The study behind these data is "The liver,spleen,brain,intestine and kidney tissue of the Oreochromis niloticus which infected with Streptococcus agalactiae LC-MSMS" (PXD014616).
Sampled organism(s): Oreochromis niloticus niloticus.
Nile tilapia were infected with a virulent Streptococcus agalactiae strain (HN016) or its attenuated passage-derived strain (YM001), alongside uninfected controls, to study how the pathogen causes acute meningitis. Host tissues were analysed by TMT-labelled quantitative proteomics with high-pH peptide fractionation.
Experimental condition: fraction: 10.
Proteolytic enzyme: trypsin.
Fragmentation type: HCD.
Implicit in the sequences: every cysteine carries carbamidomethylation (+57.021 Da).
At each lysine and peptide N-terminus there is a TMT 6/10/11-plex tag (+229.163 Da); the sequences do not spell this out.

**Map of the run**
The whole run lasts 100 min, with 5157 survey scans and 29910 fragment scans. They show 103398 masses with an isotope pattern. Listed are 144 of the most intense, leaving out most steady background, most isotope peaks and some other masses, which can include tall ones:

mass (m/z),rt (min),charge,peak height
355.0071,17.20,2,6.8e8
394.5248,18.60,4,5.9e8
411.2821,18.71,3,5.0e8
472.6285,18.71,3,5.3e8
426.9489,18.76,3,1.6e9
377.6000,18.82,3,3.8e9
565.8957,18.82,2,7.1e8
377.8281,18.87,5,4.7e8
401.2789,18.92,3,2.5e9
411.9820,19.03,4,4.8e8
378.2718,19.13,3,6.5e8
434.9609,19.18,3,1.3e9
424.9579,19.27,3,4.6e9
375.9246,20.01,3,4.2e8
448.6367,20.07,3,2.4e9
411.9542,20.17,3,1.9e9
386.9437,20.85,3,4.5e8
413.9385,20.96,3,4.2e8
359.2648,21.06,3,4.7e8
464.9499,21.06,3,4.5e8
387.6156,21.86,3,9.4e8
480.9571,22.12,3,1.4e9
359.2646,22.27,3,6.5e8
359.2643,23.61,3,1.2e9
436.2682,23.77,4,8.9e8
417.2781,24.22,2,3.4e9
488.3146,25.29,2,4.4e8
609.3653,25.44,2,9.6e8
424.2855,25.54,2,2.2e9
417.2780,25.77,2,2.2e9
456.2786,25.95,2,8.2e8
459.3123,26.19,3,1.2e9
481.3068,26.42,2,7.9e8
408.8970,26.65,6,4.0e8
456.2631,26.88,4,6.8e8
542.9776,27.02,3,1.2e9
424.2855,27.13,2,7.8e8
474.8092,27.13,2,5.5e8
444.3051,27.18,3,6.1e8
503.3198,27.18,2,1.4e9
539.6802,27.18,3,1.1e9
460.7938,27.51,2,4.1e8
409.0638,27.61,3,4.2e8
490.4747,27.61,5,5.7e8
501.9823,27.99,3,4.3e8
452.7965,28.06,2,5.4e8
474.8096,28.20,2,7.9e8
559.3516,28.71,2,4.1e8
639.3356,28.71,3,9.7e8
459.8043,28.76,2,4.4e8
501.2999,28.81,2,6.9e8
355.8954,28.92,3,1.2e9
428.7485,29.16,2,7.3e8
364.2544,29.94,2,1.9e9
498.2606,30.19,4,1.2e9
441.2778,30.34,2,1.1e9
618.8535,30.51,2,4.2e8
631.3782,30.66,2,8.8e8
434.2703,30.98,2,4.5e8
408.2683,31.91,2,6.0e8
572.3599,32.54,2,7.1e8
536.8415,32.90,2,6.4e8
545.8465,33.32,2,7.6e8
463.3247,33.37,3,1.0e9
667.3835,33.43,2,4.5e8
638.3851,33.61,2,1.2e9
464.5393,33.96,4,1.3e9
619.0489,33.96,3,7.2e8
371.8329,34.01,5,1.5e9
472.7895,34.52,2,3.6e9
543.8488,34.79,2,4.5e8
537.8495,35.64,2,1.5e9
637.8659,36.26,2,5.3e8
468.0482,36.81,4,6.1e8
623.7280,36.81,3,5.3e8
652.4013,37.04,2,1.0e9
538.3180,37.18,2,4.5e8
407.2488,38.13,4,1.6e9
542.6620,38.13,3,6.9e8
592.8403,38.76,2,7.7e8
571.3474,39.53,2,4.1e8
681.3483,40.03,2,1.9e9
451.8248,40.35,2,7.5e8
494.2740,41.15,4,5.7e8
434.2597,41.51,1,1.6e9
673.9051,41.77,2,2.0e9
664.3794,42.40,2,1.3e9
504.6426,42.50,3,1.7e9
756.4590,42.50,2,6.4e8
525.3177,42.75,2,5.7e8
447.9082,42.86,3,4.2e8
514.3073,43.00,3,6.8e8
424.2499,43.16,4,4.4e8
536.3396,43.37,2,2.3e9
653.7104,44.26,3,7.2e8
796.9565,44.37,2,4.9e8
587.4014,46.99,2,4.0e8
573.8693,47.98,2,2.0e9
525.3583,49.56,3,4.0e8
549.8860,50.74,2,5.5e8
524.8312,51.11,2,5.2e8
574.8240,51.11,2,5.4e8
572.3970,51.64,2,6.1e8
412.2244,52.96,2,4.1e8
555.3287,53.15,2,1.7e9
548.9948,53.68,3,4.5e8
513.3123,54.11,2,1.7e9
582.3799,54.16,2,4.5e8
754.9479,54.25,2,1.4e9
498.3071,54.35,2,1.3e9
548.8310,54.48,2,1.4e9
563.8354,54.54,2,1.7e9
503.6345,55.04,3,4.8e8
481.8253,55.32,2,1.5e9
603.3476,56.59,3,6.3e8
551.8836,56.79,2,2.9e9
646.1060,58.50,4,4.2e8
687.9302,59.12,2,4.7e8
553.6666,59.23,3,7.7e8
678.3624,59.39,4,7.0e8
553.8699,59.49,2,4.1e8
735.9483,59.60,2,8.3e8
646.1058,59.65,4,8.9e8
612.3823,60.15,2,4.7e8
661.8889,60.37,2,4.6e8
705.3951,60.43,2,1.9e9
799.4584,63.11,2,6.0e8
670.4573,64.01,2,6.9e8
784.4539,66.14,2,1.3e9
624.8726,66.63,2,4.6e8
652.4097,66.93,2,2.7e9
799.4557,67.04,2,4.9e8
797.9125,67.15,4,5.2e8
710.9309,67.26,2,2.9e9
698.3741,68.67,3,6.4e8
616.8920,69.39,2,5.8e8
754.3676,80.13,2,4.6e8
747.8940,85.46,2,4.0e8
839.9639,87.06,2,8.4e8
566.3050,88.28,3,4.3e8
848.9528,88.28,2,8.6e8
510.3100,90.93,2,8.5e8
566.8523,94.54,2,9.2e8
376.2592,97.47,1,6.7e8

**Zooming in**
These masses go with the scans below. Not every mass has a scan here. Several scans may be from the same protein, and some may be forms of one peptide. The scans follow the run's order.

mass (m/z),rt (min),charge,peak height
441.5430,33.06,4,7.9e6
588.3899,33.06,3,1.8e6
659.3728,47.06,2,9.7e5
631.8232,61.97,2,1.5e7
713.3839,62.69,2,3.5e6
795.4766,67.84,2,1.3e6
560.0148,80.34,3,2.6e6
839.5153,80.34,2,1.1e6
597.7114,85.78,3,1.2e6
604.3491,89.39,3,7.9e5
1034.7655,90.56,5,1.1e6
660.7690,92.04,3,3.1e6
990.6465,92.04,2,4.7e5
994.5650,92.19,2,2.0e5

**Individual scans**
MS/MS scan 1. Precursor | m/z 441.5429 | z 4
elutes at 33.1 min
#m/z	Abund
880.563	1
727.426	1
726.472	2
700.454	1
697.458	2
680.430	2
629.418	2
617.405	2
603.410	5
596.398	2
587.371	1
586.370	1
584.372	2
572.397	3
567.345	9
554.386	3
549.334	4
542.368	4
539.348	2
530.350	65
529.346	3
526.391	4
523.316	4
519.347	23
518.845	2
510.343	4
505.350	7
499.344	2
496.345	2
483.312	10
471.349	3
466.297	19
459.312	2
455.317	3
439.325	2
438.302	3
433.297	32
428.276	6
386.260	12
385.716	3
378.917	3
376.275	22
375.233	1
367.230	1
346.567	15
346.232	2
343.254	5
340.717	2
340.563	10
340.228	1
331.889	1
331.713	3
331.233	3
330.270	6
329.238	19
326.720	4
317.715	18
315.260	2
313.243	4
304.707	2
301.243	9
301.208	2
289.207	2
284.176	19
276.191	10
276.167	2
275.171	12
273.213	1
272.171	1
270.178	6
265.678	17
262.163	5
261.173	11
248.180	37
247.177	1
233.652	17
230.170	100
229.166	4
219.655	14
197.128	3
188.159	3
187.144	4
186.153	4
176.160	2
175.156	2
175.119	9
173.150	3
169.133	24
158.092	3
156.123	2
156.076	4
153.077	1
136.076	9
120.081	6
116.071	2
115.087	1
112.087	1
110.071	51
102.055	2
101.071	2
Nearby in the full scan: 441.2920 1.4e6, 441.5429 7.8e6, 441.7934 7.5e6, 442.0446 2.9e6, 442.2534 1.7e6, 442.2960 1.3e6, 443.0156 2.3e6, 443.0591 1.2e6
Fragment annotation:
y1 +K 376.275
y2 +G 433.297
y3 +P 530.350
y3^2 265.678
y4 +V 629.418
y5 +P 726.472
y6^2 +K 542.368
b1 +V 329.238
b2 +H 466.297
b2^2 233.652
b3 +T 567.345
b3^2 284.176
b4 +L 680.430
b4^2 340.717
b5^2 +K 519.347
b5^3 346.567
b6^3 +P 378.917
b7^2 +V 617.405
b3-H2O 549.334
b3-H2O^2 275.171
b4-H2O^2 331.713
b5-H2O^2 510.343
a1 301.243
a2 438.302
a3 539.348
internal-PV-CO 169.133
internal-PV 197.128
internal-KP 455.317
internal-LK 471.349
internal-KPV 554.386
internal-TLK 572.397
immonium H 110.071
whole tag 230.170
Sequence: VHTLKPVPGK
Match probability: 99%
Alternatives: none

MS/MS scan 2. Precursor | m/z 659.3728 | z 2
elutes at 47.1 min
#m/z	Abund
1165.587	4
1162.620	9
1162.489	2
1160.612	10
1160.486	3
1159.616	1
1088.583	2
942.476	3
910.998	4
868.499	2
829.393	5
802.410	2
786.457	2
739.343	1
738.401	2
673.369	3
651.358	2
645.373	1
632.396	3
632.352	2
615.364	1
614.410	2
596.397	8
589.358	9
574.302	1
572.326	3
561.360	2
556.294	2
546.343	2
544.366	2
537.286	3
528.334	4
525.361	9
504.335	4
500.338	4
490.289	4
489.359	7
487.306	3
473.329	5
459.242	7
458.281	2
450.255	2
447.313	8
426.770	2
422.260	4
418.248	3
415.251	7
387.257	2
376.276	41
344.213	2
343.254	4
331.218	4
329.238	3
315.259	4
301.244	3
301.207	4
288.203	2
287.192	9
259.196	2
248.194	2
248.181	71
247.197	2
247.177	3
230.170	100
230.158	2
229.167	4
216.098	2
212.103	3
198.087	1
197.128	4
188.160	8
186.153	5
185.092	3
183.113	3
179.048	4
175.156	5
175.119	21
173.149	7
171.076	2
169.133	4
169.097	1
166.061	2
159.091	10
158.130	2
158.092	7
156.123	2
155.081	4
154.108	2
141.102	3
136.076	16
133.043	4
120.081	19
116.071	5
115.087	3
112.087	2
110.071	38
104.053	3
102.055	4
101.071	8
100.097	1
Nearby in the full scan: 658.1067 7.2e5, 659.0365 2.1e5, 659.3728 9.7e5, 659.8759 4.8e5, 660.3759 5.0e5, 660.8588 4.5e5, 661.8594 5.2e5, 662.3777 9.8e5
Fragment annotation:
y1 +K 376.276
y2 +L 489.359
y5 +SYE 868.499
b1 +G 287.192
b2 +Y 450.255
b3 +S 537.286
b5 +YE 829.393
b6 +L 942.476
a1 259.196
a2 422.260
immonium E 102.055
immonium Y 136.076
whole tag 230.170
Sequence: GYSYELK
Match probability: 90%
Alternatives: none

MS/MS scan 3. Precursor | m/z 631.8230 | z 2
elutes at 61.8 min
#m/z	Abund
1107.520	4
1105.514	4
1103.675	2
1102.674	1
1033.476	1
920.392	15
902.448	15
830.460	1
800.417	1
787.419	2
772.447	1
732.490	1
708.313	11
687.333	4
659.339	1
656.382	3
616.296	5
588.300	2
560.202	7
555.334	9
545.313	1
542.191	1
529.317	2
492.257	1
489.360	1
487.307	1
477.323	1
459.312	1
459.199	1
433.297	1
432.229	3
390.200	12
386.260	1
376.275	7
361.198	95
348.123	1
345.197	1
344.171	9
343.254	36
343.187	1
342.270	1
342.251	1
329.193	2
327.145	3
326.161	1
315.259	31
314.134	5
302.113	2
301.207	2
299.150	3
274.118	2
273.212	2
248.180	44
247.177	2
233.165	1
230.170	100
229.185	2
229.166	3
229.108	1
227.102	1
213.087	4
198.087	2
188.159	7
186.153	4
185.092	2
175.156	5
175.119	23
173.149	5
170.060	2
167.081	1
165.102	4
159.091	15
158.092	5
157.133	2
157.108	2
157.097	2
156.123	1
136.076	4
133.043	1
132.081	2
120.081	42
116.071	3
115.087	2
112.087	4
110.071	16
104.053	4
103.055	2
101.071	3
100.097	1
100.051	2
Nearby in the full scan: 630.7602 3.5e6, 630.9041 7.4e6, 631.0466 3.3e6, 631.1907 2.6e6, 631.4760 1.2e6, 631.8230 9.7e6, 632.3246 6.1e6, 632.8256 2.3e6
Fragment annotation: nothing assigned
Sequence: no reliable match

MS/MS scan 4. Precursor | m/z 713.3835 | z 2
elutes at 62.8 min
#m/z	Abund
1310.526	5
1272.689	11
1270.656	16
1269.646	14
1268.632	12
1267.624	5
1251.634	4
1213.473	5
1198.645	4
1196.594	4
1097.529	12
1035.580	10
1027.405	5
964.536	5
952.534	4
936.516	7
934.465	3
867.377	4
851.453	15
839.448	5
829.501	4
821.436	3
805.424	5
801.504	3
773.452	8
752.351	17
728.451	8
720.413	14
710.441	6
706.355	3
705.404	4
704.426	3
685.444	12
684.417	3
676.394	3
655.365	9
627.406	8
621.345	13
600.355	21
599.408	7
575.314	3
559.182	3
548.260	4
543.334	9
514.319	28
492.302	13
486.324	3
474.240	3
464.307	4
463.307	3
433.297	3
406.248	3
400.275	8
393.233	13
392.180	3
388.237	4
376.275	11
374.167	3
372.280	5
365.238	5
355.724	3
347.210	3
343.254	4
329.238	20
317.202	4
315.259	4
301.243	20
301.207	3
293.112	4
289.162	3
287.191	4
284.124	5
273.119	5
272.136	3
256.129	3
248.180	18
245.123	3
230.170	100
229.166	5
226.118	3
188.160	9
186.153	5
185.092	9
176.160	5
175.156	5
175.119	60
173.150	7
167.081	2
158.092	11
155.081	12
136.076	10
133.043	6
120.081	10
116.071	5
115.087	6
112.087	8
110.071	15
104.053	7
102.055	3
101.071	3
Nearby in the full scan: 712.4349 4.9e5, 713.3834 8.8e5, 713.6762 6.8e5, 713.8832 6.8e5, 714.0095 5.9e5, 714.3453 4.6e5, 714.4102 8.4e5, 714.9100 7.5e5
Fragment annotation:
y1 +R 175.119
y5 575.314
y6 +M 706.355
y7 +V 805.424
y8 +E 934.465
y9 +Y 1097.529
b1 +V 329.238
b2 +Y 492.302
b3 +E 621.345
b4 +V 720.413
b5 +M 851.453
b6 +L 964.536
b7 +A 1035.580
y1-NH3 158.092
y2-H2O 272.136
y2-NH3 273.119
y3-NH3 374.167
a1 301.243
a2 464.307
internal-YEV 392.180
immonium E 102.055
immonium M 104.053
immonium R-NH3 112.087
immonium Y 136.076
whole tag 230.170
Sequence: VYEVMLATDR
Match probability: 99%
Alternatives: none
Apparently also in the isolation window: GLNLTTPGECDGFCVNR, 3+, precursor 713.68. Ions: y2 289.162, b2 400.275, b3 514.319, y4 548.260, b4 627.406, b5 728.451, y6 752.351, b6 829.501, y7 867.377, y8 1027.405, y10 1213.473, y11 1310.526

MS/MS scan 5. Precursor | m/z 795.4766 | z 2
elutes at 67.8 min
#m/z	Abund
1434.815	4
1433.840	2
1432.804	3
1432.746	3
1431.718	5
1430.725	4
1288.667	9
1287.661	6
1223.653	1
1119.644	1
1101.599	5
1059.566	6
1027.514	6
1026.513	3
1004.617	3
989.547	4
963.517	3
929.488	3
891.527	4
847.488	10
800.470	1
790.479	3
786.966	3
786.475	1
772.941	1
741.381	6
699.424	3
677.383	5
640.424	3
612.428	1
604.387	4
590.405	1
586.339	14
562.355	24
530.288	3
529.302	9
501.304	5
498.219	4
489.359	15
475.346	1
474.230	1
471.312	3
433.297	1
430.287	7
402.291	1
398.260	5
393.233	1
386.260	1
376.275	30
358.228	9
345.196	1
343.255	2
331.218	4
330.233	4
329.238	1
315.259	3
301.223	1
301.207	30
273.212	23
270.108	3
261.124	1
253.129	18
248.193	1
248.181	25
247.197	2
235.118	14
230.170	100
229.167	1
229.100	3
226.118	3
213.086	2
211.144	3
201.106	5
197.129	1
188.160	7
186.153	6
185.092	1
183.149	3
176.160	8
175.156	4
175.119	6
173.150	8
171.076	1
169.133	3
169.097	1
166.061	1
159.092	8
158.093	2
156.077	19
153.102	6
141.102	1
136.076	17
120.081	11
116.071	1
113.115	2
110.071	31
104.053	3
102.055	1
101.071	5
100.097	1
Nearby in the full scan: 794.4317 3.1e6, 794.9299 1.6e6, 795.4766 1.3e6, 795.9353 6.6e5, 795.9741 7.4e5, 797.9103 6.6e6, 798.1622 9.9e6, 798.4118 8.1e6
Fragment annotation:
y1 +K 376.275
y2 +L 489.359
y3 +D 604.387
y5 +SV 790.479
y6 +T 891.527
y7 +L 1004.617
y8 +D 1119.644
b1 +Q 358.228
b2 +L 471.312
b3 +D 586.339
b4 +L 699.424
b5 +T 800.470
b8 +SVD 1101.599
a1 330.233
precursor-H2O^2 786.475
precursor-NH3^2 786.966
immonium Q 101.071
whole tag 230.170
Sequence: QLDLTSVDLK
Match probability: 99%
Alternatives: none

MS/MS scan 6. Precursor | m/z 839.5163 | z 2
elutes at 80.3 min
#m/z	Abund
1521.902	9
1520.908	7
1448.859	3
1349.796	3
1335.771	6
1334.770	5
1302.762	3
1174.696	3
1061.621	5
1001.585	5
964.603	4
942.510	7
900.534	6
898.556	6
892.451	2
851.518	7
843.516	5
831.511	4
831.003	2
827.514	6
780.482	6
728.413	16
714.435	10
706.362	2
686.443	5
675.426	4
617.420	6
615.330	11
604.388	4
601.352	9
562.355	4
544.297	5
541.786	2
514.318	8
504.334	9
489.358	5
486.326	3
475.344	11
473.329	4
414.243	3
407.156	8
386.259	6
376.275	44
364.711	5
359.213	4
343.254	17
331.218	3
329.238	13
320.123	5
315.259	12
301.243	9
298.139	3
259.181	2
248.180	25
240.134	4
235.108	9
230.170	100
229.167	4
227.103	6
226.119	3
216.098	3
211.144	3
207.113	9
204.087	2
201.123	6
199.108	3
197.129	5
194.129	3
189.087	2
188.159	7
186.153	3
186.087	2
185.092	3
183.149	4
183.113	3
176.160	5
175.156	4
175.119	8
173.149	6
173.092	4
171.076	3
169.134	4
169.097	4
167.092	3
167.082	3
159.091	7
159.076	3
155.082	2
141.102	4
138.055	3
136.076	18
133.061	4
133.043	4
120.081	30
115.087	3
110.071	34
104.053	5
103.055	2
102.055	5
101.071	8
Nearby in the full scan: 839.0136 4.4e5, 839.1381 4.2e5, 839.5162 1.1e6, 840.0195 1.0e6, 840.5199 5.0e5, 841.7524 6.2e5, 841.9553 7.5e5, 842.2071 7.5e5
Fragment annotation:
y1 +K 376.275
y2 +Q 504.334
y3 +L 617.420
y4 +Y 780.482
y5 +A 851.518
y6 +I 964.603
y10 1349.796
b1 +V 329.238
b2 +G 386.259
b3 +Q 514.318
b4 +S 601.352
b5 +I 714.435
b6 +I 827.514
b7 +A 898.556
b8 +Y 1061.621
b9 +L 1174.696
b10 +Q 1302.762
a1 301.243
a3 486.326
a5 686.443
precursor-NH3^2 831.003
immonium Q 101.071
immonium Y 136.076
whole tag 230.170
Sequence: VGQSIIAYLQK
Match probability: 99%
Alternatives: none

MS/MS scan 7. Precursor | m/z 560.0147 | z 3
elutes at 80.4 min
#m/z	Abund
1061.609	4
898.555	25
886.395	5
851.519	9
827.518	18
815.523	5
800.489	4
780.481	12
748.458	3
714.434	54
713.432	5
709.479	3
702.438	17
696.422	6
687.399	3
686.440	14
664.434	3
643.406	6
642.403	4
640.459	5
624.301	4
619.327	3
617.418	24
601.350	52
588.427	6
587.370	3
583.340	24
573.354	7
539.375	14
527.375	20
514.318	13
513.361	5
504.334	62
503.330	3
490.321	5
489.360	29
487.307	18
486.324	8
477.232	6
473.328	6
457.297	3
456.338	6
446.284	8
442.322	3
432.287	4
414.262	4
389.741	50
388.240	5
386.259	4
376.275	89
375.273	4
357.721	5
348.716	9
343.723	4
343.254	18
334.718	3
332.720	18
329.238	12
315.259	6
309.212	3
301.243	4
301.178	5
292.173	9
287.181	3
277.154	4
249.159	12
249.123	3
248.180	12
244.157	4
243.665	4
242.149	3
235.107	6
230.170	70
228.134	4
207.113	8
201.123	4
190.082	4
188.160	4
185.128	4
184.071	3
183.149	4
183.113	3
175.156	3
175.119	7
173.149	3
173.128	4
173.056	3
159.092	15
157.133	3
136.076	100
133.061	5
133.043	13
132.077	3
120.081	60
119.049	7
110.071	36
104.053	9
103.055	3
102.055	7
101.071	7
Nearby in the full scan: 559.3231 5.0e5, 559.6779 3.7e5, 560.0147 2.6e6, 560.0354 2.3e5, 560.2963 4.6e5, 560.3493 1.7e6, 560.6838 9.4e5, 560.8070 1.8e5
The same neutral mass as scan 6, at another charge and at about the same time. Recurring here: that scan's b6, b7, b8, y1, y2, y3, y4 and y5.
Fragment annotation:
y1 +K 376.275
y2 +Q 504.334
y3 +L 617.418
y3^2 309.212
y4 +Y 780.481
y5 +A 851.519
b1 +V 329.238
b2 +G 386.259
b3 +Q 514.318
b4 +S 601.350
b5 +I 714.434
b6 +I 827.518
b7 +A 898.555
b8 +Y 1061.609
y2-NH3 487.307
y2-NH3^2 244.157
b4-H2O 583.340
b5-H2O 696.422
a1 301.243
a3 486.324
a4 573.354
a5 686.440
internal-IA-CO 157.133
internal-SI-CO 173.128
internal-SI-H2O 183.113
internal-IA 185.128
internal-SI 201.123
internal-AY-CO 207.113
internal-AY 235.107
internal-LQ 242.149
internal-YL-CO 249.159
internal-YL 277.154
immonium Q 101.071
immonium Y 136.076
whole tag 230.170
Sequence: VGQSIIAYLQK
Match probability: 99%
Alternatives: none

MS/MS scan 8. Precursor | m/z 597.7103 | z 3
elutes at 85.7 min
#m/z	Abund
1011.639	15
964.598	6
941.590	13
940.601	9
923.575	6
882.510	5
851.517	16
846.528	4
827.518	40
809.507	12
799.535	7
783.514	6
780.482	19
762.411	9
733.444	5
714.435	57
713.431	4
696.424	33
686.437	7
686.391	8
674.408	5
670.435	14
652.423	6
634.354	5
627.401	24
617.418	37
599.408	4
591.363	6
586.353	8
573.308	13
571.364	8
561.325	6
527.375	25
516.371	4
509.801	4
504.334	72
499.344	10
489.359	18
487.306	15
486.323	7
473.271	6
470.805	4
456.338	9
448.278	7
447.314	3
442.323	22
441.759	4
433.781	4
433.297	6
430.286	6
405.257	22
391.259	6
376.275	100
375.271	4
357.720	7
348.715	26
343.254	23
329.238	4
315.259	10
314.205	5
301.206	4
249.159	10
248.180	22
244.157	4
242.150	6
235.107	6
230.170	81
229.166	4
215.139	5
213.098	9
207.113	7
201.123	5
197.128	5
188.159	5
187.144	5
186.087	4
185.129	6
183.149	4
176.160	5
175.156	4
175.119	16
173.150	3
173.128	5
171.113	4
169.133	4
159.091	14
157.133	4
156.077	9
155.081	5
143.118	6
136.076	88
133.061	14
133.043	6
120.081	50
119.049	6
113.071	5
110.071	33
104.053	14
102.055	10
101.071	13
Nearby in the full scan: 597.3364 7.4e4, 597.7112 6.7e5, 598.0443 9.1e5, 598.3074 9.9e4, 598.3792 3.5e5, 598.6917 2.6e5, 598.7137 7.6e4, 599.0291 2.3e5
Relative to scan 7, this peptide measures about 113.09 Da heavier. Shared peaks include that scan's y1, y2, y3, y4 and y5. Shifted by that mass: that scan's b1 to 442.323 (b2 here), b2 to 499.344 (b3 here), b3 to 627.401 (b4 here), b4 to 714.435 (b5 here), b5 to 827.518 (b6 here).
Fragment annotation:
y1 +K 376.275
y2 +Q 504.334
y3 +L 617.418
y4 +Y 780.482
y5 +A 851.517
y6 +I 964.598
b1 +L 343.254
b2 +V 442.323
b3 +G 499.344
b4 +Q 627.401
b5 +S 714.435
b6 +I 827.518
b7 +I 940.601
b8 +A 1011.639
y2-H2O 486.323
y2-NH3 487.306
y2-NH3^2 244.157
y3-H2O 599.408
b5-H2O 696.424
b6-H2O 809.507
b7-NH3 923.575
a1 315.259
a5 686.437
internal-IA-CO 157.133
internal-SI-CO 173.128
internal-IA 185.129
internal-GQ 186.087
internal-SI 201.123
internal-AY-CO 207.113
internal-AY 235.107
internal-LQ 242.150
internal-SII 314.205
immonium Q 101.071
immonium Y 136.076
whole tag 230.170
Sequence: LVGQSIIAYLQK
Match probability: 99%
Alternatives: none

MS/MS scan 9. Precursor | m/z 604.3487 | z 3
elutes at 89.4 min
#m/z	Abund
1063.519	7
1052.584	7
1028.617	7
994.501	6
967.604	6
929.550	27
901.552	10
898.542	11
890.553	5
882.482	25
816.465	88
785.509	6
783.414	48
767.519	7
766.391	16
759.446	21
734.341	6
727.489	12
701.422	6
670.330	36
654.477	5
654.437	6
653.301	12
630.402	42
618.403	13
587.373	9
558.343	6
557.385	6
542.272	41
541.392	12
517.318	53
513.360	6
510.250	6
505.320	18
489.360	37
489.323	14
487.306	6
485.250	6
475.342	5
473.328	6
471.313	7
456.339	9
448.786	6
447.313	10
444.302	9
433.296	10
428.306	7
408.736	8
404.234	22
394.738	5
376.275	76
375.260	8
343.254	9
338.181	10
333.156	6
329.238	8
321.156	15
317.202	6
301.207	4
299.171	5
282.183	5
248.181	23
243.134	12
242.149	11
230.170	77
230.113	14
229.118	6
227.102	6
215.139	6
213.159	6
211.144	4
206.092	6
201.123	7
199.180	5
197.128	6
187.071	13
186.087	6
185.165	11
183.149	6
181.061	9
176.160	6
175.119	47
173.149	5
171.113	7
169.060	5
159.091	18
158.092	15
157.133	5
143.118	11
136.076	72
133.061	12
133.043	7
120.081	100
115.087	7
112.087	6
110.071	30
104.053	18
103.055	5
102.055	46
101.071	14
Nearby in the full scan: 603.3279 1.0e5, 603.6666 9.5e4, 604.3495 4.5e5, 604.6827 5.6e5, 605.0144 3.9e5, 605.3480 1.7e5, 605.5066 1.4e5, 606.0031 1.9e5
Fragment annotation:
y1 +R 175.119
y2 +Y 338.181
y3 +F 485.250
y4 +G 542.272
y5 +Q 670.330
y6 +L 783.414
y7 +V 882.482
y9 +GL 1052.584
b1 +S 317.202
b2 +S 404.234
b3 +L 517.318
b4 +L 630.402
b5 +E 759.446
b6 +G 816.465
b7 +L 929.550
b8 +V 1028.617
y1-NH3 158.092
y2-NH3 321.156
y5-NH3 653.301
y6-NH3 766.391
a3 489.323
a7 901.552
internal-GL-CO 143.118
internal-EG-H2O 169.060
internal-GL 171.113
internal-LV-CO 185.165
internal-QG 186.087
internal-EG 187.071
internal-SL 201.123
internal-LV 213.159
internal-LE-CO 215.139
internal-LQ 242.149
internal-LE 243.134
internal-LQG 299.171
internal-QGF 333.156
immonium Q 101.071
immonium E 102.055
immonium R-NH3 112.087
immonium F 120.081
immonium Y 136.076
whole tag 230.170
Sequence: SSLLEGLVLQGFYR
Match probability: 99%
Alternatives: none

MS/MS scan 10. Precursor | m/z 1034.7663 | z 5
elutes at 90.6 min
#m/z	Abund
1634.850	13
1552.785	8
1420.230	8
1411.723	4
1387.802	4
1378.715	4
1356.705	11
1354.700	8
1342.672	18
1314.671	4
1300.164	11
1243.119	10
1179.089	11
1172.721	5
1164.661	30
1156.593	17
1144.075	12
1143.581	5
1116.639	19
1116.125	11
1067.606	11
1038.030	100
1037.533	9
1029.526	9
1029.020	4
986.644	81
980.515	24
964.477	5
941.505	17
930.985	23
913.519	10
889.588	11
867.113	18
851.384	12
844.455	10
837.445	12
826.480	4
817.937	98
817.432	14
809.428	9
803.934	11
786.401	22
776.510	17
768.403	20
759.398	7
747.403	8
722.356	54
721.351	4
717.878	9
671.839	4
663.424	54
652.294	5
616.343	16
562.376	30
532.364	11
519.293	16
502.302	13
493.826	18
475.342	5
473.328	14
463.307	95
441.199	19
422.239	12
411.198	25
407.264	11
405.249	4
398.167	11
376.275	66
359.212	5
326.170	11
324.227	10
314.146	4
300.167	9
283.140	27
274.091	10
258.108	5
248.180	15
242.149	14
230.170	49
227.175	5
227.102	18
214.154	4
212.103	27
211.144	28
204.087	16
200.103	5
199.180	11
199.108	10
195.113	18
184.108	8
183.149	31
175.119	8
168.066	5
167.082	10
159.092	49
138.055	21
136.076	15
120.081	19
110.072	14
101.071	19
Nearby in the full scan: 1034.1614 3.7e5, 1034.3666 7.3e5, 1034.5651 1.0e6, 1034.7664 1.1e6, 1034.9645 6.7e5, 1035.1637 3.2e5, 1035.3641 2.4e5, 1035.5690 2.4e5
Fragment annotation:
y1 +K 376.275
y2 +S 463.307
y3 +V 562.376
y4 +T 663.424
y5 +L 776.510
y6 +L 889.588
y7 +P 986.644
y7^2 493.826
y8 +W 1172.721
y10 +TN 1387.802
y17^2 1067.606
y18^2 +P 1116.125
y19^2 +P 1164.661
b1 +E 359.212
b4 +TFD 722.356
b8^2 717.878
b9^2 +T 768.403
b10 +V 1634.850
b10^2 817.937
b12^2 +PE 930.985
b13^2 +V 980.515
b14^2 +D 1038.030
b16^2 +PN 1143.581
b17^2 +A 1179.089
b18^2 +Q 1243.119
b21^2 +LLQ 1420.230
b9-H2O^2 759.398
b10-NH3^2 809.428
b14-H2O^2 1029.020
b14-NH3^2 1029.526
b21-NH3^2 1411.723
internal-PI-CO 183.149
internal-PN-CO 184.108
internal-PP 195.113
internal-PE-CO 199.108
internal-LL-CO 199.180
internal-AQ 200.103
internal-PI 211.144
internal-PN 212.103
internal-QL-CO 214.154
internal-PE 227.102
internal-LL 227.175
internal-QL 242.149
internal-PNA 283.140
internal-NAQ 314.146
internal-PLL 324.227
internal-VPE 326.170
internal-DPNA 398.167
internal-PPPI 405.249
internal-PNAQ 411.198
internal-PPIN 422.239
internal-PEVD 441.199
internal-PPPPI 502.302
internal-PPPIN 519.293
internal-PPPPIN 616.343
internal-PEVDPN 652.294
internal-PEKETV 913.519
immonium Q 101.071
immonium F 120.081
immonium W 159.092
whole tag 230.170
b16^2 13C 1144.075
Sequence: ETFDPEKETVPEVDPNAQLLQPPPPINPLDTNWPLLTVSK selected as M+3
Match probability: 90%
Alternatives: ETFDPEKETVPEVDPN[Deamidated]AQLLQPPPPINPLDTNWPLLTVSK selected as M+2 - 5%
Deamidation and a 13C precursor both add about 1 Da.

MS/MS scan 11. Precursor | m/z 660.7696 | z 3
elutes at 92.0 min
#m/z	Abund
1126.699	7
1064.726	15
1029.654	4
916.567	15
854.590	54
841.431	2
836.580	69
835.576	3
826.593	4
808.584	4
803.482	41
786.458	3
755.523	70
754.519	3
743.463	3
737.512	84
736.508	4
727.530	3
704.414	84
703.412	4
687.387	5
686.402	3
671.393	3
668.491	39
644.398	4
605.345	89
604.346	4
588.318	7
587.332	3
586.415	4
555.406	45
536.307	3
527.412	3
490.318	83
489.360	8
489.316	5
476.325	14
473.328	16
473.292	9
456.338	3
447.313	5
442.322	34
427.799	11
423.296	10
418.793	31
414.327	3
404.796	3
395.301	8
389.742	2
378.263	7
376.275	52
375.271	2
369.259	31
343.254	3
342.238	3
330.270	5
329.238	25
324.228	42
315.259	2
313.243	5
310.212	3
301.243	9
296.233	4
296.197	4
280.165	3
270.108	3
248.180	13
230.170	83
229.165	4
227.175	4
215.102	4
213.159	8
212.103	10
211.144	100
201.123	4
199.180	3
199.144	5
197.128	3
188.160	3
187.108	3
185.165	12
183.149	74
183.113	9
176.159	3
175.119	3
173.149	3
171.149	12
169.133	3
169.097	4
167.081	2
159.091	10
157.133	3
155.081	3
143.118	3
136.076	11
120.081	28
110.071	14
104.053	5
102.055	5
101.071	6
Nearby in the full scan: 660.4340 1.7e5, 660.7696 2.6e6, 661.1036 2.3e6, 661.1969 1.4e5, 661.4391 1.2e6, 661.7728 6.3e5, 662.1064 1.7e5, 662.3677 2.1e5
Fragment annotation:
y1 +K 376.275
y2 +N 490.318
y3 +D 605.345
y4 +V 704.414
y5 +V 803.482
y6 +L 916.567
y7 +L 1029.654
y8 +P 1126.699
b1 +V 329.238
b2 +I 442.322
b3 +L 555.406
b4 +L 668.491
b5 +S 755.523
b6 +V 854.590
b8 +PL 1064.726
y2-NH3 473.292
y3-H2O 587.332
y3-NH3 588.318
y4-H2O 686.402
y4-NH3 687.387
y5-NH3 786.458
b5-H2O 737.512
b6-H2O 836.580
a1 301.243
a2 414.327
a3 527.412
a5 727.530
a6 826.593
internal-SV-H2O 169.097
internal-VP-CO 169.133
internal-VV-CO 171.149
internal-LS-H2O 183.113
internal-PL-CO 183.149
internal-LV-CO 185.165
internal-SV 187.108
internal-VP 197.128
internal-VV 199.144
internal-IL-CO 199.180
internal-LS 201.123
internal-PL 211.144
internal-LV 213.159
internal-VD 215.102
internal-IL 227.175
internal-VPL 310.212
internal-PLL 324.228
internal-VPLL 423.296
whole tag 230.170
Sequence: VILLSVPLLVVDNK
Match probability: 99%
Alternatives: none

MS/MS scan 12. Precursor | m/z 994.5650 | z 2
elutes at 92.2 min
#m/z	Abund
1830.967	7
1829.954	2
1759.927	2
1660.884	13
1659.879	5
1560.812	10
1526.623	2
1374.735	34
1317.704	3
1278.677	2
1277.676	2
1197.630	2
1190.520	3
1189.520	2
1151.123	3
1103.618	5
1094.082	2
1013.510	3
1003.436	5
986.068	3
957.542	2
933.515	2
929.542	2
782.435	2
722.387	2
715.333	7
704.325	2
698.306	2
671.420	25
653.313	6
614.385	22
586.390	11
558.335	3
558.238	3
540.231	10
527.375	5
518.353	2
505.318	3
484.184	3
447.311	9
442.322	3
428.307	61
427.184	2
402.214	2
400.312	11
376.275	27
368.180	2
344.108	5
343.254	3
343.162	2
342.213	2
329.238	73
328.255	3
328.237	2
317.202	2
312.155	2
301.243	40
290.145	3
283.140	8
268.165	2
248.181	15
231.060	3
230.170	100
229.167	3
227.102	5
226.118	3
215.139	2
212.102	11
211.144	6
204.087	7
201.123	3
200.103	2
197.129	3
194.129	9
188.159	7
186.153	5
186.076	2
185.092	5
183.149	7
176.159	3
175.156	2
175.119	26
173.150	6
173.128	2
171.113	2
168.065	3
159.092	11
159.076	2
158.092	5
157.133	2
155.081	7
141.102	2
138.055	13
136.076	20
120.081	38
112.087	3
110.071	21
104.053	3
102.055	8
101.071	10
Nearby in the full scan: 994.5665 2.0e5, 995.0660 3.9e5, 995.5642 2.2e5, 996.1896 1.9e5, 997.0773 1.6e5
Fragment annotation:
y1 +R 175.119
y5 558.335
y6 +L 671.420
y8 +FD 933.515
y10 +AV 1103.618
y12 +SS 1277.676
y13 +P 1374.735
y14 +W 1560.812
y15 +V 1659.879
b1 +V 329.238
b2 +V 428.307
b3 +W 614.385
b10 1317.704
y1-NH3 158.092
y3-NH3 342.213
a1 301.243
a2 400.312
a3 586.390
internal-SA 159.076
internal-AV 171.113
internal-PS 185.092
internal-AQ 200.103
internal-PSSA 343.162
immonium Q 101.071
immonium R-NH3 112.087
immonium F 120.081
immonium W 159.092
whole tag 230.170
y12 13C 1278.677
Sequence: VVWPSSAVFDLAQALR
Match probability: 95%
Alternatives: none

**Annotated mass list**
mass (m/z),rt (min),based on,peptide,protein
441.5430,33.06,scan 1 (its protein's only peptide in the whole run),VHTLKPVPGK,TPRG1 (rests on one peptide)
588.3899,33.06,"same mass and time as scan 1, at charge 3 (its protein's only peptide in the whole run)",VHTLKPVPGK,TPRG1 (rests on one peptide)
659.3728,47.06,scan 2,GYSYELK,VAV2
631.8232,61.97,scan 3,unknown,-
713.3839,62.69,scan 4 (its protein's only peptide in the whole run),VYEVMLATDR,PCMT1 (rests on one peptide)
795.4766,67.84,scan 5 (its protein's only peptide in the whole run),QLDLTSVDLK,MANF (rests on one peptide)
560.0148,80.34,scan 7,VGQSIIAYLQK,COPA
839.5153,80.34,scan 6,VGQSIIAYLQK,COPA
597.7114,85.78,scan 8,LVGQSIIAYLQK,COPA
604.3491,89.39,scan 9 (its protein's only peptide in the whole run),SSLLEGLVLQGFYR,atp6v1e1a (rests on one peptide)
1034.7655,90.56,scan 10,ETFDPEKETVPEVDPNAQLLQPPPPINPLDTNWPLLTVSK selected as M+3,COPA
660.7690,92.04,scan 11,VILLSVPLLVVDNK,COPA
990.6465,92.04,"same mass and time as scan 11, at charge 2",VILLSVPLLVVDNK,COPA
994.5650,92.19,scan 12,VVWPSSAVFDLAQALR,VAV2

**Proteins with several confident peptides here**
- Scans 2 and 12: 2 peptides of Vav guanine nucleotide exchange factor 2 (VAV2, A0A669FAP7). These scans cover residues 23-38 and 443-449 of its 893 residues.
- Scans 6, 7, 8, 10 and 11: 4 peptides of Coatomer subunit alpha (COPA, I3KDA2). These scans cover residues 620-631, 776-815 and 1029-1042 of its 1222 residues.